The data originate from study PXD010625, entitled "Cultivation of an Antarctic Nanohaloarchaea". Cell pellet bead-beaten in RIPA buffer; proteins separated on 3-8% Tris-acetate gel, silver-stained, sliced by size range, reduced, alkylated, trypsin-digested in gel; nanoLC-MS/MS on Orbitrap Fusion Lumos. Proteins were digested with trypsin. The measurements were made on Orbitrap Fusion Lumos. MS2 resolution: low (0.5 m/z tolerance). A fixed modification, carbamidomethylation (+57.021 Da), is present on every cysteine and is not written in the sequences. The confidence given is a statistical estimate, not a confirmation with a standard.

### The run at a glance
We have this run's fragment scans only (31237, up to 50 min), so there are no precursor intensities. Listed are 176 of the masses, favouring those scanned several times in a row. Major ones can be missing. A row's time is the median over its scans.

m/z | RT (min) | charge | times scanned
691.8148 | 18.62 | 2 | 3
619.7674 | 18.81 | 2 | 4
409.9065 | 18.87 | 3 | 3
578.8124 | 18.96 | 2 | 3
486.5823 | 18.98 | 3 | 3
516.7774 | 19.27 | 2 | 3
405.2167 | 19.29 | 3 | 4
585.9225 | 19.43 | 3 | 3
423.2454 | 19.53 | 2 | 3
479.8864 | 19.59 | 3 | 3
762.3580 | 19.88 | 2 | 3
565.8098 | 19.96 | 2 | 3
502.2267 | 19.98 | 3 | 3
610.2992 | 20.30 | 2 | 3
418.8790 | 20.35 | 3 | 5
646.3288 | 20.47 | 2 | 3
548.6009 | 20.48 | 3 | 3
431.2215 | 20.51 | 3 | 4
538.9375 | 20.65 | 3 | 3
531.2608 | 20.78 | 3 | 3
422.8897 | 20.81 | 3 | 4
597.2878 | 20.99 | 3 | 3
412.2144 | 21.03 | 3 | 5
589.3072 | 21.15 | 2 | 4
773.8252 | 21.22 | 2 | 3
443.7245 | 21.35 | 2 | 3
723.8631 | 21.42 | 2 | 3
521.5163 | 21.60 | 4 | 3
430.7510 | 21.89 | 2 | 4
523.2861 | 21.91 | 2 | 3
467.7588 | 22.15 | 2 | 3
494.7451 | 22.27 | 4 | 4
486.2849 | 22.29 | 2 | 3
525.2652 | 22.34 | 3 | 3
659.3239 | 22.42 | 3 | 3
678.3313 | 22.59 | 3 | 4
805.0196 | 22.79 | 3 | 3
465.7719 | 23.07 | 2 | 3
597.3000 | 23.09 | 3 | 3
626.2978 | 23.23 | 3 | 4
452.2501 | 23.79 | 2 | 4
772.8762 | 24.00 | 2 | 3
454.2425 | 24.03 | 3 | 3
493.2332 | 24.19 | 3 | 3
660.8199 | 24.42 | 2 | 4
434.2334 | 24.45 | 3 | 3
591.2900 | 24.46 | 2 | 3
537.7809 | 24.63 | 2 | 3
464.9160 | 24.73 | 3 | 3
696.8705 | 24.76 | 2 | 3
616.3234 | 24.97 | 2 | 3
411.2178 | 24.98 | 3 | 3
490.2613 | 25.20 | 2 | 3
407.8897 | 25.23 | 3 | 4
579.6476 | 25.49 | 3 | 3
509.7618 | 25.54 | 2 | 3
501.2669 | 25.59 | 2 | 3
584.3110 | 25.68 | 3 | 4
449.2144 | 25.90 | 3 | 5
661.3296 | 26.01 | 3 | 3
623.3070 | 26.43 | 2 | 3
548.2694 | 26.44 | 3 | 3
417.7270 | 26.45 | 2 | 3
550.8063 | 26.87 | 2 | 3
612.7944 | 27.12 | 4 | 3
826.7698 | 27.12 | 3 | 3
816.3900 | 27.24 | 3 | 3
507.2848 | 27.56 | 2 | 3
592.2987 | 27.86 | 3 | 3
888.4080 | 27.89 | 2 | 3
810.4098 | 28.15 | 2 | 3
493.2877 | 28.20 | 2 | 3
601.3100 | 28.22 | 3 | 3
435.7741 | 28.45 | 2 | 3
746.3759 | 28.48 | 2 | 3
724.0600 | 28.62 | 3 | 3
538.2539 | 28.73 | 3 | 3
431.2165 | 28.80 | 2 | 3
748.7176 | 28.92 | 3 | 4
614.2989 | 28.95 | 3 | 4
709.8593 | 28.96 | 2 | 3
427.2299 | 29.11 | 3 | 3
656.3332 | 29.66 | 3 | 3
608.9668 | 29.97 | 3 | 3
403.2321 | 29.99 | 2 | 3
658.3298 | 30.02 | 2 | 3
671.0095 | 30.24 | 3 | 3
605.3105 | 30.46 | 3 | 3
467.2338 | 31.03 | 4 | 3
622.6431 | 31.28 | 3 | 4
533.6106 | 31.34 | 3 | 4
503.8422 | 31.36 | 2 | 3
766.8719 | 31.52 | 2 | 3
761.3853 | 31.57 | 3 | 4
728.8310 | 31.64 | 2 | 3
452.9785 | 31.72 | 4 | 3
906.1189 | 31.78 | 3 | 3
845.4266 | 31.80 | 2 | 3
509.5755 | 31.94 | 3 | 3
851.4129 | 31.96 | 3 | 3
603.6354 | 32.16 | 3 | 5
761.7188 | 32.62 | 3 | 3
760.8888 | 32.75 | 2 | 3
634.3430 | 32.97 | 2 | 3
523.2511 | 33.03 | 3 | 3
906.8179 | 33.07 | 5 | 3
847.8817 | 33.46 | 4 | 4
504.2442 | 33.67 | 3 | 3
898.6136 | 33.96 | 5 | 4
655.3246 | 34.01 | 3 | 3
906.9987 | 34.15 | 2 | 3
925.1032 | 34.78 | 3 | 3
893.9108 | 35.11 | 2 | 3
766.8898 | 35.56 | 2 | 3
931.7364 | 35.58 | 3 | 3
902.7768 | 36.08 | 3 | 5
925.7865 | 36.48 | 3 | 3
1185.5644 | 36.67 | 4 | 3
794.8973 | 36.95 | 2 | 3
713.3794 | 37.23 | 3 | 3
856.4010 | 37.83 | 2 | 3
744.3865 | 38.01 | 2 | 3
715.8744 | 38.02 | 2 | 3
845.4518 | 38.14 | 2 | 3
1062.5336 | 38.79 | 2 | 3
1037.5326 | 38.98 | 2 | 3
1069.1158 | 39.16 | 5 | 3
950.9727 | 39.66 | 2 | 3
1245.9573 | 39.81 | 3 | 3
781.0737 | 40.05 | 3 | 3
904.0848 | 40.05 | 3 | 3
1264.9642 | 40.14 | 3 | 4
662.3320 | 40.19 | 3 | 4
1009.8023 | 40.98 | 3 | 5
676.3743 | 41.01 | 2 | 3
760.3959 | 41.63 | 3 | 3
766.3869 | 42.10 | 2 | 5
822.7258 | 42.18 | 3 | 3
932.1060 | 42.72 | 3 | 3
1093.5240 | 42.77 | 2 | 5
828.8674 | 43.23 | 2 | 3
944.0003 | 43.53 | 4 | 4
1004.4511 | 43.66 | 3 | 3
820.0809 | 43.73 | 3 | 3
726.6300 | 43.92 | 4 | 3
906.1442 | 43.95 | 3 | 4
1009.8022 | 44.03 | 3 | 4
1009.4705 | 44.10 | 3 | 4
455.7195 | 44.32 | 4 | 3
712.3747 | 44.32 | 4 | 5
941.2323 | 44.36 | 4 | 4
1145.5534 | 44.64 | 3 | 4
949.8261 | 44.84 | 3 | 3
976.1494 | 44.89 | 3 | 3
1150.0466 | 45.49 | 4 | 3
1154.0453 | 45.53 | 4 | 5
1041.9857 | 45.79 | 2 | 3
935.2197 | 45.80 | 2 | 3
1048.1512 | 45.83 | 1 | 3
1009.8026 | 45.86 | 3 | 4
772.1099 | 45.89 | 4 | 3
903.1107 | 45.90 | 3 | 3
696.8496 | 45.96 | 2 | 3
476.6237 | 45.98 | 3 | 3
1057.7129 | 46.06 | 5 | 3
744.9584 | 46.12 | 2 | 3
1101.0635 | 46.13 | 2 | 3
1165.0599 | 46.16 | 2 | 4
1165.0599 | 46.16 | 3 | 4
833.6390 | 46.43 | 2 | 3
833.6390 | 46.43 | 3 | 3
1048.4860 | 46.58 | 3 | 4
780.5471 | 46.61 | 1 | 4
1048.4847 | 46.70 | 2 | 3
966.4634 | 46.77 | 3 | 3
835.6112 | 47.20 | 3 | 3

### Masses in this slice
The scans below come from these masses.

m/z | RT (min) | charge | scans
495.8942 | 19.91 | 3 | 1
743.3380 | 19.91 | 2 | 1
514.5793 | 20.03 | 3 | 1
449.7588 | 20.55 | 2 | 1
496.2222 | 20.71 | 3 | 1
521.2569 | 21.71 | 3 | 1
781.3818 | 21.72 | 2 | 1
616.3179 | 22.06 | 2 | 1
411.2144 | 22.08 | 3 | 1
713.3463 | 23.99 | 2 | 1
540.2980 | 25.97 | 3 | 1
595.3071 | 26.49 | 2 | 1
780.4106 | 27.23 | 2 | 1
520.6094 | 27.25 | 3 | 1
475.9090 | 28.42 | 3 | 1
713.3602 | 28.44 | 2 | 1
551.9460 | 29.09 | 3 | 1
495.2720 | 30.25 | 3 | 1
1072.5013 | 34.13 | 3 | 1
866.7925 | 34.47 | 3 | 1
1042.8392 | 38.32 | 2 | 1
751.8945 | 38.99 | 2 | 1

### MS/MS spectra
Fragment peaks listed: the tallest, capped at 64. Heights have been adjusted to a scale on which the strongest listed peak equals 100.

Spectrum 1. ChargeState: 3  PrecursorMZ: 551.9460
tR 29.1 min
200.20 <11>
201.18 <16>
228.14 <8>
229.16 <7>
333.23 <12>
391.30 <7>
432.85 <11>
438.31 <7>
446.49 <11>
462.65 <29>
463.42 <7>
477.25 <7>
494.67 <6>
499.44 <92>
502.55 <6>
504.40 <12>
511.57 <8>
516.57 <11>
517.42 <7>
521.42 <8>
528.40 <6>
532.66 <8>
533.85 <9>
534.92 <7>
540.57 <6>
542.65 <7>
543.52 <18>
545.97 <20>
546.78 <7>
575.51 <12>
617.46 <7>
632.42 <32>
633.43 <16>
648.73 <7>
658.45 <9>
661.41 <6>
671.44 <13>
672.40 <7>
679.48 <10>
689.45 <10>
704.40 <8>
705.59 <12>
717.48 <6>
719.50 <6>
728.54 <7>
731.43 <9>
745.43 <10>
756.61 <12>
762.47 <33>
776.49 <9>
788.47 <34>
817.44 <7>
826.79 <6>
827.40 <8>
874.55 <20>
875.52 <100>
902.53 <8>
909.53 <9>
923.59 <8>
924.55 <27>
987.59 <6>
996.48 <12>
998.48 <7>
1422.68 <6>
Marked peaks: y3 = 391.30; y4 = 504.40; y6 = 762.47; y7 = 909.53; y8 = 996.48; b5 = 658.45; b6 = 745.43; b8^2+ = 511.57; b10^2+ = 632.42; b6-NH3 = 728.54; b7-H2O = 874.55; b8-H2O^2+ = 502.55; b12-H2O^2+ = 731.43
Putative peptide: RKPFESFEELSER
Reliability: 95%

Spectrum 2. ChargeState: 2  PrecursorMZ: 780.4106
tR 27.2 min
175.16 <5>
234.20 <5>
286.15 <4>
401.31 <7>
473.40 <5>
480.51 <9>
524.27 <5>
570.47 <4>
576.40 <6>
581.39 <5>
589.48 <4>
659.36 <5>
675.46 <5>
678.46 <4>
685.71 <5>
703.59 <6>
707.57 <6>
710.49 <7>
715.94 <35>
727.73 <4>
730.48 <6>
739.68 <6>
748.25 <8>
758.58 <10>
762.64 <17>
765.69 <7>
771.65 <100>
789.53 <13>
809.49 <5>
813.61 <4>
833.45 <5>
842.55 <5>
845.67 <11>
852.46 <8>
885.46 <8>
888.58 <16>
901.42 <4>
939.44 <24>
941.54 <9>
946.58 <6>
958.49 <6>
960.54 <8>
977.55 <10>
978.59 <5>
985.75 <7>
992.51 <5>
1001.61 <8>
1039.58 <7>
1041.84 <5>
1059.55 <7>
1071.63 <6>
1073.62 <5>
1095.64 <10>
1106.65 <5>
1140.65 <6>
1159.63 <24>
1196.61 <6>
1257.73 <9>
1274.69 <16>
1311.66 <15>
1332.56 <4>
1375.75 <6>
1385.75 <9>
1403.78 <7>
Marked peaks: y1 = 175.16; y6 = 576.40; y7 = 675.46; y8 = 789.53; y9 = 888.58; y10 = 1001.61; y12 = 1159.63; y13 = 1274.69; y14^2+ = 715.94; b3 = 401.31; b8 = 885.46; b10 = 1071.63; b12 = 1257.73; b14 = 1385.75; b11-H2O = 1140.65; b13-NH3 = 1311.66; prec-H2O^2+ = 771.65
Putative peptide: ERDGTIVNVSSVAGR
Reliability: 99%

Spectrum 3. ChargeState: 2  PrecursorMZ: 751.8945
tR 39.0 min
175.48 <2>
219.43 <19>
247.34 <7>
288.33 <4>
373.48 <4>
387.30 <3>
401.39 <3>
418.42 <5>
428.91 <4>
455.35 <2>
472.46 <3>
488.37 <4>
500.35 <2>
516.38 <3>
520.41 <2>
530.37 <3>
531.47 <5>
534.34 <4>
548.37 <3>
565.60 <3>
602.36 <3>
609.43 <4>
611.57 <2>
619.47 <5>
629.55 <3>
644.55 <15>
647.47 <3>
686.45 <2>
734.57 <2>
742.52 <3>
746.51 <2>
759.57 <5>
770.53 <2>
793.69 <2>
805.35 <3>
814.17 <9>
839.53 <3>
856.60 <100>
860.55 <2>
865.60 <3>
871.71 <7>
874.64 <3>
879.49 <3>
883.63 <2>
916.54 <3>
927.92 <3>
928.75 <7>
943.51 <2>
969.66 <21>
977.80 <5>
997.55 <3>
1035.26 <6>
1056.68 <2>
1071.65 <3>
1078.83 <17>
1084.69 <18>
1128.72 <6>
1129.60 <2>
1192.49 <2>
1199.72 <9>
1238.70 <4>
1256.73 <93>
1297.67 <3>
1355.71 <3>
Marked peaks: y4 = 418.42; y5 = 531.47; y6 = 644.55; y7 = 759.57; y8 = 856.60; y8^2+ = 428.91; y9 = 969.66; y10 = 1084.69; y11 = 1199.72; y12 = 1256.73; b2 = 247.34; b5 = 534.34; b6 = 647.47; y7-NH3 = 742.52; y8-NH3 = 839.53; y12-H2O = 1238.70; b5-H2O = 516.38; a2 = 219.43; a6 = 619.47
Putative peptide: FVGDDLPDLLTAAR
Reliability: 99%

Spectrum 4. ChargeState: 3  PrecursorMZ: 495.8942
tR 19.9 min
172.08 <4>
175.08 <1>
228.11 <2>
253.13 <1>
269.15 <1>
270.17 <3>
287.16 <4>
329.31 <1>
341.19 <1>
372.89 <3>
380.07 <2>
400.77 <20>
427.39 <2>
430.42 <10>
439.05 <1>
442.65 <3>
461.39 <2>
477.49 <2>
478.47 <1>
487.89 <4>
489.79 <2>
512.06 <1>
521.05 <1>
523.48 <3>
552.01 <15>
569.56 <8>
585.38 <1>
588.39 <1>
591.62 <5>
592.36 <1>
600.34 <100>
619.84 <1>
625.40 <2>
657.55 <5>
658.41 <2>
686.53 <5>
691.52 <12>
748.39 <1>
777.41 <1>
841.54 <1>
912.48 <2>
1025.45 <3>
Marked peaks: y7^2+ = 372.89; y8^2+ = 430.42; y9^2+ = 487.89; y10^2+ = 523.48; y11^2+ = 552.01; y12^2+ = 600.34; y12^3+ = 400.77; y14^2+ = 686.53; b2 = 172.08; b3-NH3 = 270.17
Putative peptide: NGDPGADDRAAAAER
Reliability: 99%

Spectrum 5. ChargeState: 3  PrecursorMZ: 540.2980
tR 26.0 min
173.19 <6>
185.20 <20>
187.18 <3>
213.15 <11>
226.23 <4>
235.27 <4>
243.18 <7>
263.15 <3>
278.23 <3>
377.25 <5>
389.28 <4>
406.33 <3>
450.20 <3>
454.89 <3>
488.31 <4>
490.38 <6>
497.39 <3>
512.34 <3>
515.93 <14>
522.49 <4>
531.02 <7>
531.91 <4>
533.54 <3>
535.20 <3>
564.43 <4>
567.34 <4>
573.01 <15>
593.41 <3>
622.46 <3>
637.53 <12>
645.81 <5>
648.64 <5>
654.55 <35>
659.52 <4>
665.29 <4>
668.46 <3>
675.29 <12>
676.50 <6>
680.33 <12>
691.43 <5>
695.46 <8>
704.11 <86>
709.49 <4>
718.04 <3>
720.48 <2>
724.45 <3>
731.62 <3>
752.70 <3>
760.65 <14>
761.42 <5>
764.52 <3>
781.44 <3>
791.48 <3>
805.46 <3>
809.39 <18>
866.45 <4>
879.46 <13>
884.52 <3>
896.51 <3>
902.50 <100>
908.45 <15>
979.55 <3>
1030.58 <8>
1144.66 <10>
Marked peaks: y3 = 377.25; y4 = 490.38; y7 = 805.46; y8 = 902.50; y9 = 1030.58; y9^2+ = 515.93; y10 = 1144.66; y10^2+ = 573.01; y11^2+ = 654.55; y12^2+ = 704.11; y13^2+ = 760.65; b2 = 213.15; y8-H2O = 884.52; a2 = 185.20
Putative peptide: VIVYNKPEGEITTR
Reliability: 99%

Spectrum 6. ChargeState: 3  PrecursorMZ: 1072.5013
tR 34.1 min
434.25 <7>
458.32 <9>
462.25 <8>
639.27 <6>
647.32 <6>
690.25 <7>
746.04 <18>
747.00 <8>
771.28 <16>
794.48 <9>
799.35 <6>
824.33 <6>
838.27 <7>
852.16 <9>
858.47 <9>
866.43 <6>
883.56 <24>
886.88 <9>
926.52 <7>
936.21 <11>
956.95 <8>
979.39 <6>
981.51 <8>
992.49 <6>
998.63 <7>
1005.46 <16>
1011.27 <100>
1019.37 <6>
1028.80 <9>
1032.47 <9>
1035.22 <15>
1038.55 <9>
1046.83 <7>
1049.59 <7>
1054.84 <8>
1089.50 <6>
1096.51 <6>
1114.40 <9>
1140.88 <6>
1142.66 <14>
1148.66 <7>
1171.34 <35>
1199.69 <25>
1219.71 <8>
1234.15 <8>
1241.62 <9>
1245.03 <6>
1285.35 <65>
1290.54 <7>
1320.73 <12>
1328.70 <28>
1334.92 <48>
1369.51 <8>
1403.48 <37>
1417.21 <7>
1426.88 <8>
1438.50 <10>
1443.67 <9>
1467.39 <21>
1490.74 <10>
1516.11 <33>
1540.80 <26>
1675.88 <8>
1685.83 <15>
Marked peaks: y7 = 883.56; y8 = 998.63; y10 = 1142.66; y11 = 1199.69; y12 = 1328.70; y13 = 1443.67; y14 = 1540.80; y14^2+ = 771.28; y20^2+ = 1114.40; y21^2+ = 1171.34; y23^2+ = 1285.35; y24^2+ = 1334.92; y25^2+ = 1403.48; y27^2+ = 1467.39; y28^2+ = 1516.11; y28^3+ = 1011.27; b7 = 647.32; b16 = 1675.88; b17^2+ = 886.88; y8-NH3 = 981.51; y17-H2O^2+ = 926.52; y22-H2O^2+ = 1219.71; b9-NH3 = 858.47; b20-H2O^2+ or y29-H2O^3+ = 1028.80
Putative peptide: NAPGAHVIDISRDEEAPDEGGSDATFEIFR
Reliability: 99%

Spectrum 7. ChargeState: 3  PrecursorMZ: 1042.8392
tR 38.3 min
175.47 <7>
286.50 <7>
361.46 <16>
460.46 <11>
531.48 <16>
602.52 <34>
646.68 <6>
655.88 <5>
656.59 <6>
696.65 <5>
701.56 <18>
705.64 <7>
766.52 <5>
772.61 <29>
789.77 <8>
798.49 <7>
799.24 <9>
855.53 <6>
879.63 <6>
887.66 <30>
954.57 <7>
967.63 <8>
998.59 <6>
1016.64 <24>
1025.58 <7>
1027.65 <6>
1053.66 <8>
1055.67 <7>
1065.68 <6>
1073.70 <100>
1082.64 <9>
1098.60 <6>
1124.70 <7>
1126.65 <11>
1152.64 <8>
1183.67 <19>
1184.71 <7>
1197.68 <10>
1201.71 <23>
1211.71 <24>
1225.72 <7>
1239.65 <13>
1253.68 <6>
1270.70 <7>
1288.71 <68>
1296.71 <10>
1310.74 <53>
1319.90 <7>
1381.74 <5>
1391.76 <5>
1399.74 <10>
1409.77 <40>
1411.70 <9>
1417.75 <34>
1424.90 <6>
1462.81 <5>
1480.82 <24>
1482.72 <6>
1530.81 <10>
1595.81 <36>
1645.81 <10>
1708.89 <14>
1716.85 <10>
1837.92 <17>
Marked peaks: y1 = 175.47; y3 = 361.46; y4 = 460.46; y6 = 602.52; y7 = 701.56; y8 = 772.61; y9 = 887.66; y10 = 1016.64; y11 = 1073.70; y12 = 1201.71; y13 = 1288.71; y14 = 1417.75; y15 = 1530.81; y16 = 1645.81; y17 = 1716.85; b3 = 286.50; b10 = 967.63; b11 = 1082.64; b12 = 1211.71; b13 = 1310.74; b13^2+ = 655.88; b14 = 1409.77; b14^2+ = 705.64; b15 = 1480.82; b16 = 1595.81; b16^2+ = 798.49; b17 = 1708.89; b18 = 1837.92; y10-H2O = 998.59; y13-H2O = 1270.70; y14-H2O = 1399.74; y28-H2O^2+ = 1411.70; b14-H2O = 1391.76; b25-H2O^2+ = 1253.68; a14 = 1381.74; y5 or b6 = 531.48; y12-H2O or a12 = 1183.67
Putative peptide: IATASSGELHDEVVADLESQGEDAVAAVADR picked at isotope +1
Reliability: 99%

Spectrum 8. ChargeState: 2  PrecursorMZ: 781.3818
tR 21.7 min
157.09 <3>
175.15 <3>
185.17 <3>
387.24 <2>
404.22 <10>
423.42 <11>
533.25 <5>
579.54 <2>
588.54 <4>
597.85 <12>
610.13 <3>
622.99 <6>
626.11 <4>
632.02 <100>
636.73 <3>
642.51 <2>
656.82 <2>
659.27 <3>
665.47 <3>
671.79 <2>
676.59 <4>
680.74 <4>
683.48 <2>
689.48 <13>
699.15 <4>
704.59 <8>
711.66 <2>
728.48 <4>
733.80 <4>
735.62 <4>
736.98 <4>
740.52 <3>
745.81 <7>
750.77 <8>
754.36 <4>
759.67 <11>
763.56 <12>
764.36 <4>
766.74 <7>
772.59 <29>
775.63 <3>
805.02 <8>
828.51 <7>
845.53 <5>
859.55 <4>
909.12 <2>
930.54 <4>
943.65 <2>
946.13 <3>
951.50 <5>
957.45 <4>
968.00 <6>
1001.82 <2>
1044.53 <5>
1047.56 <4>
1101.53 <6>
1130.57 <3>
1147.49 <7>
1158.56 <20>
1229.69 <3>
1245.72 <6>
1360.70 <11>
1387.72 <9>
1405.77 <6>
Marked peaks: y1 = 175.15; y4 = 404.22; y5 = 533.25; y8 = 845.53; y8^2+ = 423.42; y13^2+ = 632.02; y14^2+ = 689.48; b2 = 185.17; b10 = 930.54; b12 = 1158.56; b13 = 1229.69; b15 = 1387.72; y8-NH3 = 828.51; y9-NH3 = 957.45; y10-NH3 = 1044.53; y11-NH3 = 1101.53; y13-NH3 = 1245.72; y14-NH3 = 1360.70; a12 = 1130.57; prec-H2O^2+ = 772.59
Putative peptide: ALDSGGSEGRVEATGR
Reliability: 99%

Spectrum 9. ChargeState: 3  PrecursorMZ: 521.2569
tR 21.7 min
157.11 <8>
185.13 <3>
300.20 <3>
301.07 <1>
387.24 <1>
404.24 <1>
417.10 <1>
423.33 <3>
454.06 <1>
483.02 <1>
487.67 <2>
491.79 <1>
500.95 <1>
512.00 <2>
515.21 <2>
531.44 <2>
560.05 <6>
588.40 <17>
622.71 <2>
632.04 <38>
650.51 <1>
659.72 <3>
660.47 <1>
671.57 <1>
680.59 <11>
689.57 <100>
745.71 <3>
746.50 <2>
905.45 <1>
Same neutral mass as scan 8, in a different charge state and at about the same time. Recurring here: scan 8's b2, y8^2+, y13^2+ and y14^2+.
Marked peaks: y8^2+ = 423.33; y10^2+ = 531.44; y11^2+ = 560.05; y13^2+ = 632.04; y14^2+ = 689.57; y15^2+ = 745.71; b2 = 185.13; b3 = 300.20; y14-H2O^2+ = 680.59; y12^2+ or b7 = 588.40
Putative peptide: ALDSGGSEGRVEATGR
Reliability: 99%

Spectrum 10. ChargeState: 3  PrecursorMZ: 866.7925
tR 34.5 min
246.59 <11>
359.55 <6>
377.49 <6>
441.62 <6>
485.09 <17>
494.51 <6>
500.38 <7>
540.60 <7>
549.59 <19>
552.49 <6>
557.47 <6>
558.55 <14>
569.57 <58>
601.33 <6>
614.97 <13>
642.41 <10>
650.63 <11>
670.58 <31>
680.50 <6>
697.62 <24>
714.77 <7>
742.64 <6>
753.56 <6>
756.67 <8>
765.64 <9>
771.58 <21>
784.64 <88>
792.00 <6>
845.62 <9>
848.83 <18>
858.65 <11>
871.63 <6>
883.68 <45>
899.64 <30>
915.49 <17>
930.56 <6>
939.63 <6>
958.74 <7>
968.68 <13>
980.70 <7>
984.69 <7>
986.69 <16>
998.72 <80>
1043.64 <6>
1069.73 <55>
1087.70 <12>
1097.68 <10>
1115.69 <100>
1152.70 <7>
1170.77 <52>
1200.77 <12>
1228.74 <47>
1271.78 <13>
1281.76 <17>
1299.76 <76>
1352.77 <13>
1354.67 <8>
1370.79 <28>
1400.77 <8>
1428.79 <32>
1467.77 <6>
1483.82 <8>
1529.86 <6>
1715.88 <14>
Marked peaks: none made
Putative peptide: unknown

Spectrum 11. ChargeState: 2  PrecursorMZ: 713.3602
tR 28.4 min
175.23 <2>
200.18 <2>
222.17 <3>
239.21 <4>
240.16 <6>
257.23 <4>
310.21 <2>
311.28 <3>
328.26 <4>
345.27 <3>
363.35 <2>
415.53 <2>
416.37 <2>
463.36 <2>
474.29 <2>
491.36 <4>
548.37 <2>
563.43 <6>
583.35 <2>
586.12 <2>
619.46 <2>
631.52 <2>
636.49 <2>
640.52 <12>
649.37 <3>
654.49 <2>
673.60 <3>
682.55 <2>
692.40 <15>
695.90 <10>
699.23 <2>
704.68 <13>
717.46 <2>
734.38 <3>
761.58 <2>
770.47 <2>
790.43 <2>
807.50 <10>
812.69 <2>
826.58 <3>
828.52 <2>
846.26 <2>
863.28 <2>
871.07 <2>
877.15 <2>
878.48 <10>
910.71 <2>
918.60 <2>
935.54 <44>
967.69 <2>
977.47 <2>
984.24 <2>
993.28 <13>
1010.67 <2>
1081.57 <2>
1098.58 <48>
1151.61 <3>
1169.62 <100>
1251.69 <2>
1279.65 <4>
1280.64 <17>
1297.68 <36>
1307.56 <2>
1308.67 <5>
Marked peaks: y1 = 175.23; y3 = 345.27; y4 = 416.37; y5 = 563.43; y6 = 692.40; y7 = 807.50; y8 = 878.48; y9 = 935.54; y10 = 1098.58; y11 = 1169.62; y12 = 1297.68; y12^2+ = 649.37; b2 = 257.23; b4 = 491.36; b5 = 548.37; b6 = 619.46; b7 = 734.38; b12 = 1251.69; y7-NH3 = 790.43; y11-H2O = 1151.61; y12-H2O = 1279.65; y12-NH3 = 1280.64; y12-H2O^2+ = 640.52; b2-H2O = 239.21; b2-NH3 = 240.16; b3-H2O = 310.21; b3-NH3 = 311.28; b4-NH3 = 474.29; prec-H2O^2+ = 704.68
Putative peptide: KQAYGADEFAGLR
Reliability: 99%

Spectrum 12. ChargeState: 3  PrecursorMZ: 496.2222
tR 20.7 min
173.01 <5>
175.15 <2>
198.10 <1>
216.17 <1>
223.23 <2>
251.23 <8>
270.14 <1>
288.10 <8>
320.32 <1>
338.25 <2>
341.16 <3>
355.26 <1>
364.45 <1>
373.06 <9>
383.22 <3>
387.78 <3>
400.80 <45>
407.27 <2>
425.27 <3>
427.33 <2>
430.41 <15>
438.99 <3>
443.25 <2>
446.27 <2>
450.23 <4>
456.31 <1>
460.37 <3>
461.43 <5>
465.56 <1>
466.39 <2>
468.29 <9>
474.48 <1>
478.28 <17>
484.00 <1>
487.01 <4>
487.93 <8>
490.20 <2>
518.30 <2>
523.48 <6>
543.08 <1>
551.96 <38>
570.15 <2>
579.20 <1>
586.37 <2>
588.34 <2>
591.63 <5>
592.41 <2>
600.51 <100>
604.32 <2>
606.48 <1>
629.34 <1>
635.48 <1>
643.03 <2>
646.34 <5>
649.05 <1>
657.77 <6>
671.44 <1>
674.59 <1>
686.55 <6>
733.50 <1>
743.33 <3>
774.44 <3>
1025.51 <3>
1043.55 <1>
Compared with scan 4, this peptide measures about 0.98 Da heavier. The peaks in common include scan 4's y7^2+, y8^2+, y9^2+, y10^2+, y11^2+, y12^2+, y12^3+ and y14^2+.
Marked peaks: y6 = 588.34; y7^2+ = 373.06; y8^2+ = 430.41; y9^2+ = 487.93; y10^2+ = 523.48; y11^2+ = 551.96; y12^2+ = 600.51; y12^3+ = 400.80; y13^2+ = 657.77; y13^3+ = 438.99; y14^2+ = 686.55; b2 = 173.01; b3 = 288.10; b8 = 743.33; b9^2+ = 450.23; b5-NH3 = 425.27
Putative peptide: N[Deamidated]GDPGADDRAAAAER
Reliability: 95%

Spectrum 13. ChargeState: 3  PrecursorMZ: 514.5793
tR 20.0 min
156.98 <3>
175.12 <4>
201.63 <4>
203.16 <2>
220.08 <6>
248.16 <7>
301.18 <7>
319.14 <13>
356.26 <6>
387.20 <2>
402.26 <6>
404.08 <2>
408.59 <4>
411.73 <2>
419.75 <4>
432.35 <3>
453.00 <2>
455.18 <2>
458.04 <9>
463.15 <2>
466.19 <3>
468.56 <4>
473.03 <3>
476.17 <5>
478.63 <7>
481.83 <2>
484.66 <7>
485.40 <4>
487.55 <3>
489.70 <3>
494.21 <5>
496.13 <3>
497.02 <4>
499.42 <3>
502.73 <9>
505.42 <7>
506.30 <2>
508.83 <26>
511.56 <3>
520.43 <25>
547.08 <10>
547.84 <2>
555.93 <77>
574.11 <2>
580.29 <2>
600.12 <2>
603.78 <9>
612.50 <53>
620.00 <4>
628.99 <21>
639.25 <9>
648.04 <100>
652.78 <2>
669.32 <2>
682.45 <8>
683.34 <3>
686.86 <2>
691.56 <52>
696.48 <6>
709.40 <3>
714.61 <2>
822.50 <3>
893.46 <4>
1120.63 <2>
Marked peaks: y1 = 175.12; y3 = 402.26; y9^2+ = 520.43; y10^2+ = 555.93; y11^2+ = 612.50; y12^2+ = 648.04; y13^2+ = 691.56; b2 = 248.16; b3 = 319.14; y10-H2O^2+ = 547.08; b3-H2O = 301.18; a2 = 220.08; y11-NH3^2+ or y11-H2O^2+ = 603.78; y12-H2O^2+ or y12-NH3^2+ = 639.25; prec-H2O^3+ = 508.83
Putative peptide: CSALAAQEHGDARR
Reliability: 99%

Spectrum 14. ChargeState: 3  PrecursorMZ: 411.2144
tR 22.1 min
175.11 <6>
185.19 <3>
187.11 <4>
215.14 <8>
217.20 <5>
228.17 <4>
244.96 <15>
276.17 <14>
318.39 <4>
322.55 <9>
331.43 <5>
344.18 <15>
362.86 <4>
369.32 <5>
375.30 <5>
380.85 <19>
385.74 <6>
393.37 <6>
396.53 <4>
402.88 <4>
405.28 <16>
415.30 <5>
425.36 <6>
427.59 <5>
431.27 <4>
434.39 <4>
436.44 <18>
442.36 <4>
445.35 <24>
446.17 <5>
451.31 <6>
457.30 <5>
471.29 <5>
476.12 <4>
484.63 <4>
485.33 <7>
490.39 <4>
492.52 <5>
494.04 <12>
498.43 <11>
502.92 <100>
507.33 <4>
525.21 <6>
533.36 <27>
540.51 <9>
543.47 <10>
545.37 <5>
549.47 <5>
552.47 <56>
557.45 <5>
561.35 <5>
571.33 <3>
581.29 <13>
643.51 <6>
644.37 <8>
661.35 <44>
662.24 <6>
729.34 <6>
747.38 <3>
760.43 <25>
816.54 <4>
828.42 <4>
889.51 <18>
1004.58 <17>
Marked peaks: y1 = 175.11; y2 = 276.17; y4 = 533.36; y5 = 661.35; y5^2+ = 331.43; y6 = 760.43; y6^2+ = 380.85; y7 = 889.51; y7^2+ = 445.35; y8 = 1004.58; y8^2+ = 502.92; y9^2+ = 552.47; b3 = 228.17; b6 = 571.33; y5-NH3 = 644.37; y7-H2O^2+ = 436.44; y9-H2O^2+ = 543.47; y5 iso1 = 662.24
Putative peptide: GAVDEVQKETR
Reliability: 99%

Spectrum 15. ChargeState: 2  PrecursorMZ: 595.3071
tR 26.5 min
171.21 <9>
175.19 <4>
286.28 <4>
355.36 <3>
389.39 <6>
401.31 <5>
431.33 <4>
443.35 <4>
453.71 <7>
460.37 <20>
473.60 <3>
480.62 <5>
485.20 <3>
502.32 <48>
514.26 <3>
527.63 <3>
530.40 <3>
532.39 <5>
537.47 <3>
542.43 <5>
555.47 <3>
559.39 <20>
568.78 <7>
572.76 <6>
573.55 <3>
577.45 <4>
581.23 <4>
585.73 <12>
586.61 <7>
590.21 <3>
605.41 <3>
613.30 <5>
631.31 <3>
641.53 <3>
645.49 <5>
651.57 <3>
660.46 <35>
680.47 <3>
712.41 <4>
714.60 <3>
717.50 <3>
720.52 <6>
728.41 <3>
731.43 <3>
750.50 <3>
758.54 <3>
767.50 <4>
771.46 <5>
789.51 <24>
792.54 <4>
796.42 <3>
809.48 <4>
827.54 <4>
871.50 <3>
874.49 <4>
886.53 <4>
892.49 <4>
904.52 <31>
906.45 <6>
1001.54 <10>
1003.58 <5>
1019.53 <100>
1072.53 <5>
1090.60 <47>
Marked peaks: y1 = 175.19; y3 = 389.39; y4 = 460.37; y5 = 559.39; y6 = 660.46; y7 = 789.51; y8 = 904.52; y9 = 1019.53; y10 = 1090.60; b2 = 171.21; b3 = 286.28; b4 = 401.31; b5 = 530.40; b6 = 631.31; y4-NH3 = 443.35; y5-NH3 = 542.43; y7-H2O = 771.46; y8-H2O = 886.53; y9-H2O = 1001.54; y10-H2O = 1072.53; b6-H2O = 613.30; b7-H2O = 712.41; a9 = 874.49
Putative peptide: VADDETVATLR
Reliability: 99%

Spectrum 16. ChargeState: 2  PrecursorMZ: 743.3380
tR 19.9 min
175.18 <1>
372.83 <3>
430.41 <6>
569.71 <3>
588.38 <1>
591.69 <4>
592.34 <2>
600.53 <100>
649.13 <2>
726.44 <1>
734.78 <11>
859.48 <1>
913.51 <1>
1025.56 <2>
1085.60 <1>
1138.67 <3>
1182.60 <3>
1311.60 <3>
Same neutral mass as scan 4, at another charge and at about the same time. Shared peaks include that scan's y7^2+, y8^2+ and y12^2+.
Marked peaks: y1 = 175.18; y6 = 588.38; y7^2+ = 372.83; y8 = 859.48; y8^2+ = 430.41; y12^2+ = 600.53; b14 = 1311.60; y7-H2O = 726.44; y11-NH3 = 1085.60
Putative peptide: NGDPGADDRAAAAER
Reliability: 90%

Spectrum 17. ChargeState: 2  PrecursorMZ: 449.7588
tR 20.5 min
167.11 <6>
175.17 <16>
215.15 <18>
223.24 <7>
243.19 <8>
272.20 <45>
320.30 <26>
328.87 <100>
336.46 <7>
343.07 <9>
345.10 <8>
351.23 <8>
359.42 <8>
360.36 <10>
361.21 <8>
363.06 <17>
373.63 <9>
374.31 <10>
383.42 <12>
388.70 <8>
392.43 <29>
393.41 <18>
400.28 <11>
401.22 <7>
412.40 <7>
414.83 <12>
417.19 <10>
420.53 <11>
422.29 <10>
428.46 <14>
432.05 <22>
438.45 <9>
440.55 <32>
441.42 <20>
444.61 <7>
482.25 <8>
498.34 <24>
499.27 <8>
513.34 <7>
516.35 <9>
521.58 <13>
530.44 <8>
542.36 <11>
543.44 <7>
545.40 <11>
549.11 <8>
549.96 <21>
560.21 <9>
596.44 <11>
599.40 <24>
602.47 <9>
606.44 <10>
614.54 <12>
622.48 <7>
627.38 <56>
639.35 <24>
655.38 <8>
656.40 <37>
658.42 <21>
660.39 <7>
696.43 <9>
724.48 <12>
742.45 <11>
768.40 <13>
Marked peaks: y1 = 175.17; y2 = 272.20; y3 = 401.22; y4 = 516.35; b3 = 383.42; b4 = 498.34; b5 = 627.38; b6 = 724.48; y5-NH3 = 655.38; y6-NH3 = 768.40; prec-H2O^2+ = 440.55
Putative peptide: LIRDEPR
Reliability: 90%

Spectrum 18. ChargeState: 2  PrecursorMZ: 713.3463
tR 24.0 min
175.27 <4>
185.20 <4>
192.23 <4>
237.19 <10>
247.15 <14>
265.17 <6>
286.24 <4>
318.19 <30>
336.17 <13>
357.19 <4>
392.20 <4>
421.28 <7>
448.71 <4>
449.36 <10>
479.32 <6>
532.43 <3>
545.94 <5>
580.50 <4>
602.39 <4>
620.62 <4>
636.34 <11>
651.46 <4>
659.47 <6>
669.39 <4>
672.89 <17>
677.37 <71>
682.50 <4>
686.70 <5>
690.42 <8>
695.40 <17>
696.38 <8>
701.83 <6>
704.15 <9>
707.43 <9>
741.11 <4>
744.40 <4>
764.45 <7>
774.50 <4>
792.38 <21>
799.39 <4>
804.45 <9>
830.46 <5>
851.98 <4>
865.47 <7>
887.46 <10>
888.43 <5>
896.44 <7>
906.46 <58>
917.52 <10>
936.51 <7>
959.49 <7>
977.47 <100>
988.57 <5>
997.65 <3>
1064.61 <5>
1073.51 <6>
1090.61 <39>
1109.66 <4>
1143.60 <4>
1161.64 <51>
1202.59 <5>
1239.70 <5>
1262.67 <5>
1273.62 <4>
Marked peaks: y4 = 392.20; y5 = 479.32; y7 = 677.37; y8 = 792.38; y9 = 906.46; y10 = 977.47; y11 = 1090.61; y11^2+ = 545.94; y12 = 1161.64; b2 = 265.17; b3 = 336.17; b4 = 449.36; y10-H2O = 959.49; y11-NH3 = 1073.51; y12-H2O = 1143.60; b2-H2O = 247.15; b3-H2O = 318.19; a2 = 237.19; a4 = 421.28; prec-H2O^2+ = 704.15
Putative peptide: YTALANDPTSSSAK
Reliability: 99%

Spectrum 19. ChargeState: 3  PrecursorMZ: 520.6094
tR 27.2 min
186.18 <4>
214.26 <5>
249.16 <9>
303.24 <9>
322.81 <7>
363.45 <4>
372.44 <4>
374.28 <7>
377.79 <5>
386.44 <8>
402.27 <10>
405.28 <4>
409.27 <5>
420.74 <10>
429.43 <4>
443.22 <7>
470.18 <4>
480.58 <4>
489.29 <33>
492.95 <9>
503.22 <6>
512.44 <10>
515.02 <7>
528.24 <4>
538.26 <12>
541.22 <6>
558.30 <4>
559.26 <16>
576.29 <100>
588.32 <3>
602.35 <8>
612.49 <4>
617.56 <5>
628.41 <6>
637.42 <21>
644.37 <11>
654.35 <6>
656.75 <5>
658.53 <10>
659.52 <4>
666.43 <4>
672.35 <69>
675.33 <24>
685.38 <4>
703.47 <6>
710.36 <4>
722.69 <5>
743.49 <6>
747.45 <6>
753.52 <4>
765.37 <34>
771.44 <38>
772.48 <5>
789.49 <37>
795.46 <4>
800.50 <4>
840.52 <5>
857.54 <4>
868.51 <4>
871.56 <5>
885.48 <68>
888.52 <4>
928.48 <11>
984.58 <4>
Same neutral mass as scan 2, at another charge and at about the same time. Shared peaks include that scan's b8, y6, y7, y8 and y9.
Marked peaks: y3 = 303.24; y4 = 402.27; y5 = 489.29; y6 = 576.29; y7 = 675.33; y8 = 789.49; y9 = 888.52; b5 = 559.26; b6 = 672.35; b7 = 771.44; b8 = 885.48; b8^2+ = 443.22; b9^2+ = 492.95; y6-H2O = 558.30; b5-H2O = 541.22; b6-H2O = 654.35; a6 = 644.37; b7 iso1 = 772.48
Putative peptide: ERDGTIVNVSSVAGR
Reliability: 99%

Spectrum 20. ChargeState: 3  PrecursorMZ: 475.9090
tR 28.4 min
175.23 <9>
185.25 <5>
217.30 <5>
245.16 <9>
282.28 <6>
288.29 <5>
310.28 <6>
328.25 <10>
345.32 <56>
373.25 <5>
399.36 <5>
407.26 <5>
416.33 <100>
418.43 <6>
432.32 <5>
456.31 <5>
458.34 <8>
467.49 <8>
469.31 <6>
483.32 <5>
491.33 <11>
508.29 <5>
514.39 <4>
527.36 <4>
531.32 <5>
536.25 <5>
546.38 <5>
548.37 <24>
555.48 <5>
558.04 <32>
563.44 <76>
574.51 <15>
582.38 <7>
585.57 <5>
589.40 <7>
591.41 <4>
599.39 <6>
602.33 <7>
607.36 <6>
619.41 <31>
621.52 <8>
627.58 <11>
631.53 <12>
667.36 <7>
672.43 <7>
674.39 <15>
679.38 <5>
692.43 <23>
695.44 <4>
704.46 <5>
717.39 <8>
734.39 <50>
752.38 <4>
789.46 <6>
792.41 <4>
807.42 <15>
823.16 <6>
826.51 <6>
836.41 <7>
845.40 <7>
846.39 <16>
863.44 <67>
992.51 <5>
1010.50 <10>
Same neutral mass as scan 11, at another charge and at about the same time. Recurring here: that scan's b6, b7, y1, y3, y4, y5, y6 and y7.
Marked peaks: y1 = 175.23; y2 = 288.29; y3 = 345.32; y4 = 416.33; y5 = 563.44; y5^2+ = 282.28; y6 = 692.43; y7 = 807.42; y11^2+ = 585.57; b3 = 328.25; b4 = 491.33; b5 = 548.37; b6 = 619.41; b7 = 734.39; b8 = 863.44; b8^2+ = 432.32; b9 = 1010.50; y5-NH3 = 546.38; y6-H2O = 674.39; y7-H2O = 789.46; b5-NH3 = 531.32; b6-NH3 = 602.33; b7-NH3 = 717.39; b8-H2O = 845.40; b8-NH3 = 846.39; b9-H2O = 992.51
Putative peptide: KQAYGADEFAGLR
Reliability: 99%

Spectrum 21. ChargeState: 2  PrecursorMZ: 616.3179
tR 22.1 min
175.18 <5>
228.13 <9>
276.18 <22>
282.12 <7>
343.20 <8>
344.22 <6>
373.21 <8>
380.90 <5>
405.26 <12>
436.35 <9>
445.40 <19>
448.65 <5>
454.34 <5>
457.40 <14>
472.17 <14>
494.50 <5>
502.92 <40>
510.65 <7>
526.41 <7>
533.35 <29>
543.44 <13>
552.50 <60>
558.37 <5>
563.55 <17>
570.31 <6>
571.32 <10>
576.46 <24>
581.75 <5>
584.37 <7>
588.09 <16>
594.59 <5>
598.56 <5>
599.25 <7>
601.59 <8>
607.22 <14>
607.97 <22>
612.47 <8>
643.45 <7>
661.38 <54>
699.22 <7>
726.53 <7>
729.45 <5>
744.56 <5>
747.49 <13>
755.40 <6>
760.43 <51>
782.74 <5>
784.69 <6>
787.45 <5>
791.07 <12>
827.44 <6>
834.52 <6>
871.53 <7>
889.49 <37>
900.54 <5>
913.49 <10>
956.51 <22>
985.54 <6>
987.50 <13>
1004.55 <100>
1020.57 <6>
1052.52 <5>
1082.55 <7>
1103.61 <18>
Same neutral mass as scan 14, in a different charge state and at about the same time. Shared peaks include that scan's y5, y6, y6^2+, y7, y7^2+, y8, y8^2+ and y9^2+.
Marked peaks: y1 = 175.18; y2 = 276.18; y3 = 405.26; y4 = 533.35; y5 = 661.38; y6 = 760.43; y6^2+ = 380.90; y7 = 889.49; y7^2+ = 445.40; y8 = 1004.55; y8^2+ = 502.92; y9 = 1103.61; y9^2+ = 552.50; y10^2+ = 588.09; b3 = 228.13; b4 = 343.20; b5 = 472.17; b6 = 571.32; b7 = 699.22; b8 = 827.44; b9 = 956.51; y5-H2O = 643.45; y7-H2O = 871.53; y7-H2O^2+ = 436.35; y8-NH3 = 987.50; b5-H2O = 454.34; prec-H2O^2+ = 607.22
Putative peptide: GAVDEVQKETR
Reliability: 99%

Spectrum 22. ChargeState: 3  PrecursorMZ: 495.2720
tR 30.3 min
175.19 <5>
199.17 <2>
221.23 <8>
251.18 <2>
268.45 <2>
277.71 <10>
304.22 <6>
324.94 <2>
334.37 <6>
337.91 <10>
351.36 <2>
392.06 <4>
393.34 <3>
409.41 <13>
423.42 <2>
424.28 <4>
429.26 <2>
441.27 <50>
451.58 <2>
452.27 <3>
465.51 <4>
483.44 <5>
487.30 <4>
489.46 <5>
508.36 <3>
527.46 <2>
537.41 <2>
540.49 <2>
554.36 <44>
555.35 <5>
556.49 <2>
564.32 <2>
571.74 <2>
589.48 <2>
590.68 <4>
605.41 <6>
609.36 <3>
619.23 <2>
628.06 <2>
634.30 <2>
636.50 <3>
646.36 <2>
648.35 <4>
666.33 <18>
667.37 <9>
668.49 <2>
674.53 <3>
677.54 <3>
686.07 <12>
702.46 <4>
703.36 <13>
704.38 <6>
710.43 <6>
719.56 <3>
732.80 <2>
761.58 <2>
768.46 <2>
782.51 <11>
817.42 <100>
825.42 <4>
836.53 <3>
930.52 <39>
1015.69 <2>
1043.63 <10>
Marked peaks: y1 = 175.19; y2 = 304.22; y3 = 441.27; y3^2+ = 221.23; y4 = 554.36; y4^2+ = 277.71; y6 = 782.51; y10^2+ = 636.50; y11^2+ = 686.07; b6 = 702.46; b7 = 817.42; b7^2+ = 409.41; b8 = 930.52; b9 = 1043.63; y3-NH3 = 424.28
Putative peptide: IVRDAFDIIHER
Reliability: 99%

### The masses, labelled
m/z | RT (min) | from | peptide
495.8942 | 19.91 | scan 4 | NGDPGADDRAAAAER
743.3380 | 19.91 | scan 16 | NGDPGADDRAAAAER
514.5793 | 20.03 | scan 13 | CSALAAQEHGDARR
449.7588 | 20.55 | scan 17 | LIRDEPR
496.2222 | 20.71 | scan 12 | N[Deamidated]GDPGADDRAAAAER
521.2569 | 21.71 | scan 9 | ALDSGGSEGRVEATGR
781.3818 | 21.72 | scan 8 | ALDSGGSEGRVEATGR
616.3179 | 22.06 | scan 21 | GAVDEVQKETR
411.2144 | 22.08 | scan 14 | GAVDEVQKETR
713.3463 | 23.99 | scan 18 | YTALANDPTSSSAK
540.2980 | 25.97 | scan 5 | VIVYNKPEGEITTR
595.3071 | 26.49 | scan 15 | VADDETVATLR
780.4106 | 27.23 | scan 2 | ERDGTIVNVSSVAGR
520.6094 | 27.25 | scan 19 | ERDGTIVNVSSVAGR
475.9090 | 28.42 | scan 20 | KQAYGADEFAGLR
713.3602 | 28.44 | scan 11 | KQAYGADEFAGLR
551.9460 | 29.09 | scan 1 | RKPFESFEELSER
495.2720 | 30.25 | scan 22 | IVRDAFDIIHER
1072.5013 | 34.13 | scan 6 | NAPGAHVIDISRDEEAPDEGGSDATFEIFR
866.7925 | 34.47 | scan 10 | not assigned
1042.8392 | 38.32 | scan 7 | IATASSGELHDEVVADLESQGEDAVAAVADR picked at isotope +1
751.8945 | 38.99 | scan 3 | FVGDDLPDLLTAAR